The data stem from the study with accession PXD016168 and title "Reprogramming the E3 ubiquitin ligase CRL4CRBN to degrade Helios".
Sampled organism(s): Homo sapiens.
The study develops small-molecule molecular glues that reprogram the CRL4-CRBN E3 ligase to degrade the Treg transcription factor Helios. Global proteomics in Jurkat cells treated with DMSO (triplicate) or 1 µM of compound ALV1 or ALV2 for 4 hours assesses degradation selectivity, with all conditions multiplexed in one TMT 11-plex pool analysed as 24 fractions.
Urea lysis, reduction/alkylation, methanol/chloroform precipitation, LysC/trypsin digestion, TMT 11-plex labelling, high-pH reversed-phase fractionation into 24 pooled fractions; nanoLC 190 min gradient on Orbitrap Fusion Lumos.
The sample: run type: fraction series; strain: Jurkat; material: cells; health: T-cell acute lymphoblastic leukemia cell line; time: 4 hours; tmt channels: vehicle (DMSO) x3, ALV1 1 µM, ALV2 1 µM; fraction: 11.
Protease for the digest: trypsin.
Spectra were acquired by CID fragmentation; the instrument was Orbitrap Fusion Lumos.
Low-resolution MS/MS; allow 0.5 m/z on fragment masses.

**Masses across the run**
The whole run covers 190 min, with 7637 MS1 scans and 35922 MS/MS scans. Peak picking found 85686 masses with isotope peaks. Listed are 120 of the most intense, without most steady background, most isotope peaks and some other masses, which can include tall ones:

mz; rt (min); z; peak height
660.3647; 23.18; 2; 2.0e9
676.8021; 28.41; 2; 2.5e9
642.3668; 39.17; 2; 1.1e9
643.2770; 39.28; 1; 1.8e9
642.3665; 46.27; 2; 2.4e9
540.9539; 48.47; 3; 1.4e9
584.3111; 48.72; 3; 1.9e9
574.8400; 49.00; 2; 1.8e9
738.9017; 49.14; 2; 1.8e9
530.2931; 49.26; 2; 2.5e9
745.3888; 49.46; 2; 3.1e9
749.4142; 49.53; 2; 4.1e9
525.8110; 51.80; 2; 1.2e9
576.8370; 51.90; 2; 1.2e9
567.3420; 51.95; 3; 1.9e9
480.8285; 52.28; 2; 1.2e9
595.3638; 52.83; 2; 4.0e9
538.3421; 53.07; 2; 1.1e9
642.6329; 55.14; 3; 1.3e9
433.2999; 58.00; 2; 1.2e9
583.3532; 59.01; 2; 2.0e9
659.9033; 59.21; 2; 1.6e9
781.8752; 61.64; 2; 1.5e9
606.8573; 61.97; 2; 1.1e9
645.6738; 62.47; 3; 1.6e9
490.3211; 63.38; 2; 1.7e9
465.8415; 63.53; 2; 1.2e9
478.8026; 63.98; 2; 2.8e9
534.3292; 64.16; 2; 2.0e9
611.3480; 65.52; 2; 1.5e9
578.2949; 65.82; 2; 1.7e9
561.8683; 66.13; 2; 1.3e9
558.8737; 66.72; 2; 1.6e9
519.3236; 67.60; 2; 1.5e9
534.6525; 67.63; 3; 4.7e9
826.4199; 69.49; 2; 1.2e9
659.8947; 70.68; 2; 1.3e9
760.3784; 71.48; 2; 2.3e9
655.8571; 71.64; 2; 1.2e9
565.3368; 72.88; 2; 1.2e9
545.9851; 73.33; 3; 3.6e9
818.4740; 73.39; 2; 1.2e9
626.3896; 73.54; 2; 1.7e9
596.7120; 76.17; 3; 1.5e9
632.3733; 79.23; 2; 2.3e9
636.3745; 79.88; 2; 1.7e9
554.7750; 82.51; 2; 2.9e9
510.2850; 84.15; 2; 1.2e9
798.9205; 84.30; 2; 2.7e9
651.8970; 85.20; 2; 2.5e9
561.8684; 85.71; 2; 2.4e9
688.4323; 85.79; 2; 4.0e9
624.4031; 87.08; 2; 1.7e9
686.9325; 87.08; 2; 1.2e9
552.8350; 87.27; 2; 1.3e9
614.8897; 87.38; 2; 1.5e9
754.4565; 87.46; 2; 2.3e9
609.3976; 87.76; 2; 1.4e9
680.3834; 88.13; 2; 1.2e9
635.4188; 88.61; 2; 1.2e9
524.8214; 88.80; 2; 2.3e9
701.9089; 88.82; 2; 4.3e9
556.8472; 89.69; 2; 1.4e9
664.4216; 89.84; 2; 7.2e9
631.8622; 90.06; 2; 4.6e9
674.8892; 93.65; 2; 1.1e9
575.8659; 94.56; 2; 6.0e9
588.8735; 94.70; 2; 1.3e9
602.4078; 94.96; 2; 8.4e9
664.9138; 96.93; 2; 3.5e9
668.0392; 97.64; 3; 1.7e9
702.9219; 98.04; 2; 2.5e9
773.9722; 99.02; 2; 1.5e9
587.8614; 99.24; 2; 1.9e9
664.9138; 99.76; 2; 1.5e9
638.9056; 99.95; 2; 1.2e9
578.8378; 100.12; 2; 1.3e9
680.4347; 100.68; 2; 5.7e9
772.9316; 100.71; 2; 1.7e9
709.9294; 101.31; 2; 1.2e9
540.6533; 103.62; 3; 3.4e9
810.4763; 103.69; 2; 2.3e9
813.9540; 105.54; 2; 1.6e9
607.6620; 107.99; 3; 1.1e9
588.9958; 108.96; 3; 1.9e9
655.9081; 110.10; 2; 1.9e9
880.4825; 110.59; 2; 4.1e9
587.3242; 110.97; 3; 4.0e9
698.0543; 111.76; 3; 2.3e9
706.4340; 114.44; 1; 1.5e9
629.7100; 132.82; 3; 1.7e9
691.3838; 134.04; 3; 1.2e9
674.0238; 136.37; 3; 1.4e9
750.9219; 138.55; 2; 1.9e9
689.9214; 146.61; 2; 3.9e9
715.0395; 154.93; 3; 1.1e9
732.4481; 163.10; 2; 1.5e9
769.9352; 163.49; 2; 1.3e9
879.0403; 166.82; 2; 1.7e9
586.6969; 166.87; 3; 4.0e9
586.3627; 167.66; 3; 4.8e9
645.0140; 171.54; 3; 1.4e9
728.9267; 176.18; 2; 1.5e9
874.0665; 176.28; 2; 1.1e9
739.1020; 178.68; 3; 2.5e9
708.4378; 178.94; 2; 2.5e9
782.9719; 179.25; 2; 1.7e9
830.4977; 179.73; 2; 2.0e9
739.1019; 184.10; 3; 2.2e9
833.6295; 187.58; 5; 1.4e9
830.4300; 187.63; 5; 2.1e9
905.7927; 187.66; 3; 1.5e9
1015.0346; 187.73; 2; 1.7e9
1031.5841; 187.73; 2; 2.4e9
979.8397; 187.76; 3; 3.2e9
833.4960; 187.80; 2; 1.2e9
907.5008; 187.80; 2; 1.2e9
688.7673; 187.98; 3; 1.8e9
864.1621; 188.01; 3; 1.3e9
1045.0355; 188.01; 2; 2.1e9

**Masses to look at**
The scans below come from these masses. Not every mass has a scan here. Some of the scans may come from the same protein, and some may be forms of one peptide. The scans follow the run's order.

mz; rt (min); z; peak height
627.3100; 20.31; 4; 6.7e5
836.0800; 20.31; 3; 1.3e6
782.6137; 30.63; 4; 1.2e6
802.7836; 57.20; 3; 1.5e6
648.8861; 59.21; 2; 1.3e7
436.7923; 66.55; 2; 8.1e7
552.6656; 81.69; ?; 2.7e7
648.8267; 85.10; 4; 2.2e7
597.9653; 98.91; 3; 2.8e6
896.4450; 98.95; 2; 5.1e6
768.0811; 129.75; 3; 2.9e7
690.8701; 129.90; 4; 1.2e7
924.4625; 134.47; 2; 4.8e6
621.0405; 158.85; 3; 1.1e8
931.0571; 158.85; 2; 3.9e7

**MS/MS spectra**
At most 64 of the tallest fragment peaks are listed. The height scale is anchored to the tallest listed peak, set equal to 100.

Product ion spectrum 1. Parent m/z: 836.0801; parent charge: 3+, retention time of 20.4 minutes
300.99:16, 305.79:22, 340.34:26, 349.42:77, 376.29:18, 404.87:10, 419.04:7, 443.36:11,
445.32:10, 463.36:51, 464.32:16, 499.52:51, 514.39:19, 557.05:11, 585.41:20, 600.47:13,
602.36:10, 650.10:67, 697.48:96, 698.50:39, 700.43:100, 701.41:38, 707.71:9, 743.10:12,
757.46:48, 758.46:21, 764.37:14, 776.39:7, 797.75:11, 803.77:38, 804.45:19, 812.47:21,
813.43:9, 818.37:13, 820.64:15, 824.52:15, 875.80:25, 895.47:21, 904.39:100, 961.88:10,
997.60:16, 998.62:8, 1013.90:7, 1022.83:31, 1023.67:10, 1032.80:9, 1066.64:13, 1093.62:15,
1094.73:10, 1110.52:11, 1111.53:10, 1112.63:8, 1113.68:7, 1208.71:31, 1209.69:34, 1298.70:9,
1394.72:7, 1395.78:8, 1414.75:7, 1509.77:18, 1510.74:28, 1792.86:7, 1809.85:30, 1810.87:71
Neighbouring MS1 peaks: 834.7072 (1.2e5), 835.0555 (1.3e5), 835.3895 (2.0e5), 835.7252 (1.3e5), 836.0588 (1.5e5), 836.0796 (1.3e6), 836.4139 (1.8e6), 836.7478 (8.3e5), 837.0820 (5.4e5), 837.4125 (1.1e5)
Peak identities:
- 904.39: y16²⁺
- 700.43: b6
- 697.48: y4
- 349.42: y4²⁺
- 650.10: y10²⁺
- 499.52: y7²⁺
- 463.36: y2
- 757.46: b7
- 698.50: y4 13C
- 701.41: b6 13C
- 1022.83: b20²⁺
- 1208.71: b12
- 1809.85: b18
- 875.80: y15²⁺
- 758.46: b7 13C
- 812.47: y5
- 585.41: b5
- 514.39: b4
- 1509.77: b15
- 376.29: y1
- 300.99: y3²⁺
- 997.60: y7
- 464.32: y2 13C
- 1093.62: b11
- 600.47: y3
- 743.10: y12²⁺
- 557.05: y8²⁺
- 443.36: b3
- 445.32: y2-H2O
- 961.88: y17²⁺
- 1094.73: b11 13C
- 813.43: y5 13C
- 1298.70: y10
- 707.71: y11²⁺
- 1032.80: y19²⁺
- 998.62: y7 13C
- 1112.63: y8
- 1792.86: b18-NH3
- 1394.72: b14
Rank 1: [TMT6plex]-AAAAADGPPAADGEDGQDPHSK[TMT6plex]
Estimated confidence: very strong, 99%
Alternatives: n/a
Source protein: Thioredoxin domain-containing protein 5 (TXNDC5, Q8NBS9)

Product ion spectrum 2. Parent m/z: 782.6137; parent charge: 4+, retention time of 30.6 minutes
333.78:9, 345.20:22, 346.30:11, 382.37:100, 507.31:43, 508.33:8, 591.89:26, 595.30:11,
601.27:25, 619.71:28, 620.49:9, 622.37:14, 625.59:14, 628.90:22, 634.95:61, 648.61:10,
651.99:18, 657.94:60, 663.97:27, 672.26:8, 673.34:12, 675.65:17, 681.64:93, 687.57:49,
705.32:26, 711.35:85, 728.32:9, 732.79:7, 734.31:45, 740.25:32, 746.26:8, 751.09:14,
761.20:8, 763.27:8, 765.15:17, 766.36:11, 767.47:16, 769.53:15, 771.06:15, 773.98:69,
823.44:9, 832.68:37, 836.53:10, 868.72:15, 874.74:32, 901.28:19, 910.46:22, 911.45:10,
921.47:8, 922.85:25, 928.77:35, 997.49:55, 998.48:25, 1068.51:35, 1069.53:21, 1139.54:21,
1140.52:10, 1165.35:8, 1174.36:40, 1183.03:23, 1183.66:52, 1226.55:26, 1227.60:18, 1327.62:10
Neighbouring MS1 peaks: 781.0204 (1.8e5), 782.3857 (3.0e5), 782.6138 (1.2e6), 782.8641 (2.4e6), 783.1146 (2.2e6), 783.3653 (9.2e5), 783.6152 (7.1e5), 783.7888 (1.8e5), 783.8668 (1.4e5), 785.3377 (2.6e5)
Peak identities:
- 382.37: b4²⁺
- 711.35: b19³⁺
- 634.95: b16³⁺
- 997.49: y9
- 687.57: b18³⁺
- 507.31: y5
- 832.68: b14²⁺
- 928.77: y27³⁺
- 1068.51: y10
- 740.25: b20³⁺
- 874.74: b23³⁺
- 663.97: b17³⁺
- 1226.55: y12
- 601.27: b15³⁺
- 998.48: y9 13C
- 1183.03: y24²⁺
- 910.46: y8
- 345.20: b1
- 1139.54: y11
- 901.28: b15²⁺
- 1227.60: y12 13C
- 675.65: y20³⁺
- 622.37: y6
- 673.34: b10²⁺
- 595.30: y18³⁺ or b15-H2O³⁺
- 1327.62: y13
- 1140.52: y11 13C
- 648.61: b3
- 911.45: y8 13C
- 823.44: b14-H2O²⁺
- 763.27: b4
- 746.26: b4-NH3
- 508.33: y5 13C
Rank 1: [TMT6plex]-DFRN[Deamidated]GLGNQLSSGSHTSAASQC[Carbamidomethyl]DSASSR
Estimated confidence: strong, 90%
Alternatives: n/a
Source protein: Threonylcarbamoyladenosine tRNA methylthiotransferase (CDKAL1, Q5VV42)

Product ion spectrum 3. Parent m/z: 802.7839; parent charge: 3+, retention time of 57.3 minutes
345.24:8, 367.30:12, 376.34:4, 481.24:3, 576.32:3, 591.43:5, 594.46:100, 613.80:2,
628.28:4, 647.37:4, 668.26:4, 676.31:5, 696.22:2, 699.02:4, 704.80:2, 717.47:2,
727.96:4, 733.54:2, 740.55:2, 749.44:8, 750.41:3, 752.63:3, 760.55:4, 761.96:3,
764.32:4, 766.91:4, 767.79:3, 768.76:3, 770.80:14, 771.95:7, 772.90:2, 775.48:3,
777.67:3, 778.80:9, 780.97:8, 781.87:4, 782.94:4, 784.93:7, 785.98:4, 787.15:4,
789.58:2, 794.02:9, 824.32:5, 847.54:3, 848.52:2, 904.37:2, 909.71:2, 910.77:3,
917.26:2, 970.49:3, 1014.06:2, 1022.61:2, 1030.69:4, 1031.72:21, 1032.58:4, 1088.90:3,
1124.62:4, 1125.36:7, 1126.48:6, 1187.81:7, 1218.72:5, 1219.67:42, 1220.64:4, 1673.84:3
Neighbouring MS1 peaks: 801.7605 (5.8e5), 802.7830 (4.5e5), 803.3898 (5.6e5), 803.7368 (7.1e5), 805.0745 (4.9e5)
Peak identities:
- 594.46: y6²⁺
- 1219.67: b10
- 1031.72: y15²⁺
- 770.80: b13-H2O²⁺
- 367.30: y2²⁺
- 345.24: b1
- 1187.81: y6
- 824.32: y11²⁺
- 760.55: b5
- 376.34: y1
- 1220.64: b10 13C
- 1673.84: b14
- 847.54: b6
- 733.54: y2
Rank 1: [TMT6plex]-N[Deamidated]TVSQSISGDPEIDK[TMT6plex]K[TMT6plex]
Estimated confidence: strong, 95%
Alternatives: n/a
Source protein: Eukaryotic translation initiation factor 2A (EIF2A, Q9BY44)

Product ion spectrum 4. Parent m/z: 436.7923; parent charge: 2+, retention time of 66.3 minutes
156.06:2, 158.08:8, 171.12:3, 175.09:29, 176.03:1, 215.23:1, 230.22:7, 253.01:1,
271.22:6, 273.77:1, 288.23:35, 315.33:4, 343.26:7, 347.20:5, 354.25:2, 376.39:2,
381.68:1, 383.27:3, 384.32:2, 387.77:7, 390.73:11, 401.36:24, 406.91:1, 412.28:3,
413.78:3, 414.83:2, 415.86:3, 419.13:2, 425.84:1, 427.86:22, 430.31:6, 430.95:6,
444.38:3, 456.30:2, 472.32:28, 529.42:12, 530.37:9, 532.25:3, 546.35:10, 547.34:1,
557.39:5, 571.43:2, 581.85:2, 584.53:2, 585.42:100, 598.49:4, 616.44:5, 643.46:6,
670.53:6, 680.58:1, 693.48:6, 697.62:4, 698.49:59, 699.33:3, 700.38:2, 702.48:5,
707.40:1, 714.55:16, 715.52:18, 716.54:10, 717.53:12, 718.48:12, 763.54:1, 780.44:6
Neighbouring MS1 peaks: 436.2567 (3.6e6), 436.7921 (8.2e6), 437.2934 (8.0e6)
Peak identities: none made
Rank 1: unknown

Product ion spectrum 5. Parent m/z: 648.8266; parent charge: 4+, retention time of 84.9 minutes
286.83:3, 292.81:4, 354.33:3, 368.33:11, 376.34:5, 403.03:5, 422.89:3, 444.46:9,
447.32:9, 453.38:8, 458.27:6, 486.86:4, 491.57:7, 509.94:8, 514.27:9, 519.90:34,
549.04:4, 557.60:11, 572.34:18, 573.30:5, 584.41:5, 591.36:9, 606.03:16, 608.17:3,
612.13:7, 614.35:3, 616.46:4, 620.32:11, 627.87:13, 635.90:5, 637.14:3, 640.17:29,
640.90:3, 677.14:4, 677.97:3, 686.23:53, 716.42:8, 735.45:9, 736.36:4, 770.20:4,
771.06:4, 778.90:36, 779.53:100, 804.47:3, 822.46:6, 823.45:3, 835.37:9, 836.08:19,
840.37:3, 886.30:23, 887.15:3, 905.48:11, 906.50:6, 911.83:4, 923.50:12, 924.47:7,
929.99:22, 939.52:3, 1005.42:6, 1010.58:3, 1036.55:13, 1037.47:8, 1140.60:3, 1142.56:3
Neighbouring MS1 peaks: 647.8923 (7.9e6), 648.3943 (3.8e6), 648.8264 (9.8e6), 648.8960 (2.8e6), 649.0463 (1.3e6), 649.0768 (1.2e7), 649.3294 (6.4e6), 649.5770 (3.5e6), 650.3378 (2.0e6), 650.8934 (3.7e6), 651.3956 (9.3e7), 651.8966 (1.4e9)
Peak identities:
- 686.23: y9²⁺
- 778.90: y10²⁺
- 519.90: y10³⁺
- 886.30: y12²⁺
- 572.34: b3
- 606.03: y8²⁺
- 1036.55: b7
- 923.50: b6
- 905.48: b6-H2O
- 557.60: y11³⁺
- 620.32: y13³⁺
- 368.33: b4²⁺
- 447.32: y2
- 835.37: y11²⁺
- 735.45: b4
- 591.36: y12³⁺
- 716.42: b15³⁺
- 1037.47: b7 13C
- 924.47: b6 13C
- 458.27: b2
- 822.46: b5
- 573.30: b3 13C
- 376.34: y1
- 584.41: y3
- 736.36: b4 13C
- 292.81: y3²⁺
- 422.89: y5²⁺
- 823.45: b5 13C
- 804.47: b5-H2O
Rank 1: [TMT6plex]-NNNYSTIWC[Carbamidomethyl]NDHFIHAK[TMT6plex]
Estimated confidence: very strong, 99%
Alternatives: n/a
Source protein: Pre-mRNA-splicing factor ATP-dependent RNA helicase PRP16 (DHX38, Q92620)

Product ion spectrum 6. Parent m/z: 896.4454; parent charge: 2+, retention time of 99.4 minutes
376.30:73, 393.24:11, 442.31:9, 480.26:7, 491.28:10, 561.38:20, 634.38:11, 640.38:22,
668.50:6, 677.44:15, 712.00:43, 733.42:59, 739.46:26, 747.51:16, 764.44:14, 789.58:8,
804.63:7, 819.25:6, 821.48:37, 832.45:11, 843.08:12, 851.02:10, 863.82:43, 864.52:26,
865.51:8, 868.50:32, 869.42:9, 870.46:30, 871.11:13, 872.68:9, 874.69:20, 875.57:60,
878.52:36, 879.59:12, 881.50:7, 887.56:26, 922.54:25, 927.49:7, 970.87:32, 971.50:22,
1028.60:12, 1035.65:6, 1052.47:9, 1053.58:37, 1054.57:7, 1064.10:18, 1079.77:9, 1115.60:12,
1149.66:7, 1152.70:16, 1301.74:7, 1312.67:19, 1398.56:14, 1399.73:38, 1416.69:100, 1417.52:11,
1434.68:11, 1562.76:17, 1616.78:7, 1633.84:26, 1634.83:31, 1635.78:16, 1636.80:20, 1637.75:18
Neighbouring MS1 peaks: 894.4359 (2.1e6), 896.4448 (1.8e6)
Peak identities:
- 1416.69: b10
- 376.30: y1
- 1399.73: y10
- 821.48: y5
- 1053.58: y7
- 870.46: b5
- 739.46: b4
- 887.56: precursor-H2O²⁺
- 922.54: y6
- 640.38: b3
- 971.50: b6
- 1312.67: y9
- 747.51: y4-NH3
- 1152.70: y8
- 677.44: y3
- 1398.56: b10-H2O
- 764.44: y4
- 1028.60: b7
- 1115.60: b8
- 393.24: b1
- 1417.52: b10 13C
- 491.28: y2
- 480.26: b2
- 1054.57: y7 13C
- 1301.74: b9
- 1035.65: y7-H2O
Rank 1: [TMT6plex]-YSC[Carbamidomethyl]VMTGSWDK[TMT6plex]
Estimated confidence: very strong, 99%
Alternatives: n/a
Source protein: mRNA export factor RAE1 (RAE1, P78406)

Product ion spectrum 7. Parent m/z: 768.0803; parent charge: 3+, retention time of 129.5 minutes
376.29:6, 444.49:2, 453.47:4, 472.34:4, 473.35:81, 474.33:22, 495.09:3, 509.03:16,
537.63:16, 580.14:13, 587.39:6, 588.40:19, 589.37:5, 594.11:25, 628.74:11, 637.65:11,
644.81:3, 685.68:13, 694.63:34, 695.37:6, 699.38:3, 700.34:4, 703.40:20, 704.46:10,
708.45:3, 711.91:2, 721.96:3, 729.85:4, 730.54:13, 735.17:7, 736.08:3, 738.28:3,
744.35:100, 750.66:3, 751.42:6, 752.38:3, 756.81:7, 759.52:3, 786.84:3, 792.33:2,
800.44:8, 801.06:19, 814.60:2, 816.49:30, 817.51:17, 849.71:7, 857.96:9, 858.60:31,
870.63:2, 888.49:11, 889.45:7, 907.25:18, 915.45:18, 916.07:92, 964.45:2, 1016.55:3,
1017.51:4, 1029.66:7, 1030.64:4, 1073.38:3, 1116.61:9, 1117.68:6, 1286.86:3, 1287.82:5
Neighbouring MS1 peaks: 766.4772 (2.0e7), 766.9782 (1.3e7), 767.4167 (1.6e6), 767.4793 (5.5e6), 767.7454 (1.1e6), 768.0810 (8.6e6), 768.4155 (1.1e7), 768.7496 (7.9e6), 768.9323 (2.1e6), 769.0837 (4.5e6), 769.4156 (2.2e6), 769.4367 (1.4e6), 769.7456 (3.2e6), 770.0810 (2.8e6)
Peak identities:
- 744.35: b11²⁺
- 473.35: y2
- 694.63: b10²⁺
- 816.49: y5
- 594.11: b8²⁺
- 474.33: y2 13C
- 703.40: y4
- 588.40: y3
- 915.45: y6 or b14²⁺
- 817.51: y5 13C
- 537.63: b7²⁺
- 509.03: b6²⁺
- 628.74: b9-H2O²⁺ or b9-NH3²⁺
- 637.65: b9²⁺
- 888.49: b5
- 704.46: y4 13C
- 1116.61: y8
- 857.96: b13²⁺
- 800.44: b12²⁺
- 889.45: b5 13C
- 1029.66: y7
- 1117.68: y8 13C
- 376.29: y1
- 751.42: b4
- 589.37: y3 13C
- 1030.64: y7 13C
- 1016.55: b6
- 1286.86: y10
- 752.38: b4 13C
Rank 1: [TMT6plex]-LTFC[Carbamidomethyl]HQGLSNVLDDPK[TMT6plex]
Estimated confidence: very strong, 99%
Alternatives: n/a
Source protein: Dipeptidyl peptidase 9 (DPP9, Q86TI2)

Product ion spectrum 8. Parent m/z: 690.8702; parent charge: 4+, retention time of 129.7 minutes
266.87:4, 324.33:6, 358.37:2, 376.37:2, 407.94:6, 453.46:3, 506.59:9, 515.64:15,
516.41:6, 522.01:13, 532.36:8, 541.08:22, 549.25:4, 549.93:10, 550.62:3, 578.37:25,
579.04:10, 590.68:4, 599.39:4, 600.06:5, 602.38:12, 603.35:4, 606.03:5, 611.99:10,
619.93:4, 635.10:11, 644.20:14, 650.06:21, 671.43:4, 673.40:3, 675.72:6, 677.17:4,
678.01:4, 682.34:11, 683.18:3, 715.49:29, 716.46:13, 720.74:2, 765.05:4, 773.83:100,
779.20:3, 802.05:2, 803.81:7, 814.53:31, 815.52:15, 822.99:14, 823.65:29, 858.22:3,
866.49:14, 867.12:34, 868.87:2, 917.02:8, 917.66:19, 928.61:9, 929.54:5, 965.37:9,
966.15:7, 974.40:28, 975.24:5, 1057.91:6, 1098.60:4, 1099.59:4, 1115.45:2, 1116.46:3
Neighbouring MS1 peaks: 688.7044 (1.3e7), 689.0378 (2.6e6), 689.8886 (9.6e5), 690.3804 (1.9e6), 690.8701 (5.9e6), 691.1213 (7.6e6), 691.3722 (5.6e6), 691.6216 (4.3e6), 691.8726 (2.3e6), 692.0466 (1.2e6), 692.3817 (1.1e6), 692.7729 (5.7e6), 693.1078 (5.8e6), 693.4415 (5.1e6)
Peak identities:
- 773.83: y10²⁺
- 814.53: b5
- 715.49: b4
- 974.40: y14²⁺
- 578.37: y12³⁺ or y7²⁺
- 650.06: y14³⁺
- 815.52: b5 13C
- 822.99: y11²⁺
- 866.49: y12²⁺
- 522.01: y6²⁺
- 716.46: b4 13C
- 602.38: b3
- 635.10: y8²⁺
- 611.99: y13³⁺
- 928.61: b6 or b14²⁺
- 532.36: y2
- 917.02: y13²⁺
- 1098.60: b8-H2O
- 603.35: b3 13C
- 376.37: y1
Rank 1: [TMT6plex]-QEDLVNTSVYNILHEEDRK[TMT6plex]
Estimated confidence: very strong, 99%
Alternatives: n/a
Source protein: Nuclear receptor coactivator 3 (NCOA3, Q9Y6Q9)

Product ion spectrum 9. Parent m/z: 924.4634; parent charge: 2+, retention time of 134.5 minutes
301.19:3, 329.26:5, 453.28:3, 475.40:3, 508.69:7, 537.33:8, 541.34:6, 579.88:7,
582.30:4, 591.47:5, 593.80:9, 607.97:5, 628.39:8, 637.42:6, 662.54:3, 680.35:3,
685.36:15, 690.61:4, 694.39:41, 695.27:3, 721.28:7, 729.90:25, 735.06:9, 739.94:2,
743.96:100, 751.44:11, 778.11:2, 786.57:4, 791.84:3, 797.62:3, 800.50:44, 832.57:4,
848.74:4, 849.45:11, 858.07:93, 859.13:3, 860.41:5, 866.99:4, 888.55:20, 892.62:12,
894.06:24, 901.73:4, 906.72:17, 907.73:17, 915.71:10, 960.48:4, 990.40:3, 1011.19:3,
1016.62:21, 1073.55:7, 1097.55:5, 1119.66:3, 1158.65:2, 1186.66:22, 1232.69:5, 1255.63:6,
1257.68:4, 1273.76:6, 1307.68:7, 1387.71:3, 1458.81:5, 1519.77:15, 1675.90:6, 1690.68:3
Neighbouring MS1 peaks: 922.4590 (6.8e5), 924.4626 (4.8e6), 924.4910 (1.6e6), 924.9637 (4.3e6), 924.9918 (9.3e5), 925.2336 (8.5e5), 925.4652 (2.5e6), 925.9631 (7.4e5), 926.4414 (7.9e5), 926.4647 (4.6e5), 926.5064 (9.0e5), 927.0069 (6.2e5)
Relative to scan 7, the neutral mass is about 454.31 Da lighter. Shared peaks include scan 7's b4, b5, b6, b8²⁺, b10²⁺, b11²⁺, b12²⁺ and b13²⁺. Shifted by that mass: that scan's y10 to 832.57 (y8 here).
Peak identities:
- 743.96: b11²⁺
- 858.07: b13²⁺
- 800.50: b12²⁺
- 694.39: b10²⁺
- 1186.66: b8
- 1016.62: b6
- 888.55: b5
- 685.36: b10-H2O²⁺
- 751.44: b4
- 915.71: precursor-H2O²⁺
- 593.80: b8²⁺
- 735.06: b11-H2O²⁺
- 1073.55: b7
- 1273.76: b9
- 1255.63: b9-H2O
- 1097.55: y10
- 1458.81: a11
- 860.41: a5
- 591.47: b3
- 832.57: y8
- 1257.68: y11
- 960.48: y9
- 1387.71: b10
- 1158.65: a8
Rank 1: [TMT6plex]-LTFC[Carbamidomethyl]HQGLSNVLDD
Estimated confidence: very strong, 99%
Alternatives: n/a
Source protein: Dipeptidyl peptidase 9 (DPP9, Q86TI2)

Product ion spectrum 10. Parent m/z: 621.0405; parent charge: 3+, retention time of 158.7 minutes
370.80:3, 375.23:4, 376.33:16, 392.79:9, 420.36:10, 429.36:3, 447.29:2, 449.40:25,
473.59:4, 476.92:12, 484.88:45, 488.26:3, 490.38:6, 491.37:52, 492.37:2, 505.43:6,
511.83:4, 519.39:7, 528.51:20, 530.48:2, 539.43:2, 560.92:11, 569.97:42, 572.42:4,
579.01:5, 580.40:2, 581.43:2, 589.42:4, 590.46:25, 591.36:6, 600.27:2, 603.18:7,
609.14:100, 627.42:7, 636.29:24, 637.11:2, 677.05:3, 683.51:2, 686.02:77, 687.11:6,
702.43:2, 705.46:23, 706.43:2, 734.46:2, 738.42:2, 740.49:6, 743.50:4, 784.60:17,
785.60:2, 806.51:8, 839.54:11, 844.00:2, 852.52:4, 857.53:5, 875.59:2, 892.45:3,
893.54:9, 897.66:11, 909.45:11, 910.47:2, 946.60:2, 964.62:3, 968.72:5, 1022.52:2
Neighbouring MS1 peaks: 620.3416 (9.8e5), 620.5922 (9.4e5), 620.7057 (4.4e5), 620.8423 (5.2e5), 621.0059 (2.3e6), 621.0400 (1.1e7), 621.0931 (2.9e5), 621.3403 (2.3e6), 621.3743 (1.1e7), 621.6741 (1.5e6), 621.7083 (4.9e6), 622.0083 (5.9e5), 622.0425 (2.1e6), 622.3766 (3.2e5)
Peak identities:
- 686.02: b12²⁺
- 491.37: y2
- 484.88: b8²⁺
- 569.97: b10-H2O²⁺
- 449.40: b7²⁺
- 590.46: y3
- 636.29: b11²⁺ or y10-H2O²⁺
- 705.46: y4
- 528.51: b9²⁺
- 784.60: b6
- 376.33: y1
- 897.66: b7
- 392.79: b6²⁺
- 893.54: y6
- 806.51: y5
- 591.36: y3 13C
- 579.01: b10²⁺
- 968.72: b8
- 743.50: b13²⁺
- 964.62: y7
- 875.59: y6-H2O
- 492.37: y2 13C
- 706.43: y4 13C
- 539.43: y8²⁺
- 946.60: y7-H2O
- 785.60: b6 13C
Rank 1: [TMT6plex]-ATAVLVIASTDVDK[TMT6plex]
Estimated confidence: very strong, 99%
Alternatives: n/a
Source protein: Eukaryotic translation initiation factor 2A (EIF2A, Q9BY44)

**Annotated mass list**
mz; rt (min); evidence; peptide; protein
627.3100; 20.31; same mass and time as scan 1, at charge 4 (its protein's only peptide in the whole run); [TMT6plex]-AAAAADGPPAADGEDGQDPHSK[TMT6plex]; TXNDC5 (rests on one peptide)
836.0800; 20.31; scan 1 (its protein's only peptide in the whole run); [TMT6plex]-AAAAADGPPAADGEDGQDPHSK[TMT6plex]; TXNDC5 (rests on one peptide)
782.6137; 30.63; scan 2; [TMT6plex]-DFRN[Deamidated]GLGNQLSSGSHTSAASQC[Carbamidomethyl]DSASSR; CDKAL1
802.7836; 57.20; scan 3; [TMT6plex]-N[Deamidated]TVSQSISGDPEIDK[TMT6plex]K[TMT6plex]; EIF2A
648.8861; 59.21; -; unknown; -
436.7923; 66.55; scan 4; unknown; -
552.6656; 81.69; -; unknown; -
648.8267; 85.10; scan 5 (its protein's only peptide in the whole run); [TMT6plex]-NNNYSTIWC[Carbamidomethyl]NDHFIHAK[TMT6plex]; DHX38 (rests on one peptide)
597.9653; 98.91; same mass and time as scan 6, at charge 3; [TMT6plex]-YSC[Carbamidomethyl]VMTGSWDK[TMT6plex]; RAE1
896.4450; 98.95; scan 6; [TMT6plex]-YSC[Carbamidomethyl]VMTGSWDK[TMT6plex]; RAE1
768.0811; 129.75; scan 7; [TMT6plex]-LTFC[Carbamidomethyl]HQGLSNVLDDPK[TMT6plex]; DPP9
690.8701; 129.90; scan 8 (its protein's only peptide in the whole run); [TMT6plex]-QEDLVNTSVYNILHEEDRK[TMT6plex]; NCOA3 (rests on one peptide)
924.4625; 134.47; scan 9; [TMT6plex]-LTFC[Carbamidomethyl]HQGLSNVLDD; DPP9
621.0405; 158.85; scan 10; [TMT6plex]-ATAVLVIASTDVDK[TMT6plex]; EIF2A
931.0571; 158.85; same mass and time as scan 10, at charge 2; [TMT6plex]-ATAVLVIASTDVDK[TMT6plex]; EIF2A

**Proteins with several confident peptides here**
- Scans 3 and 10: 2 peptides of Eukaryotic translation initiation factor 2A (EIF2A, Q9BY44). These scans cover residues 232-245 and 521-536 of its 585 residues.
- Scans 7 and 9: 2 peptides of Dipeptidyl peptidase 9 (DPP9, Q86TI2). These scans cover residues 222-237 of its 863 residues.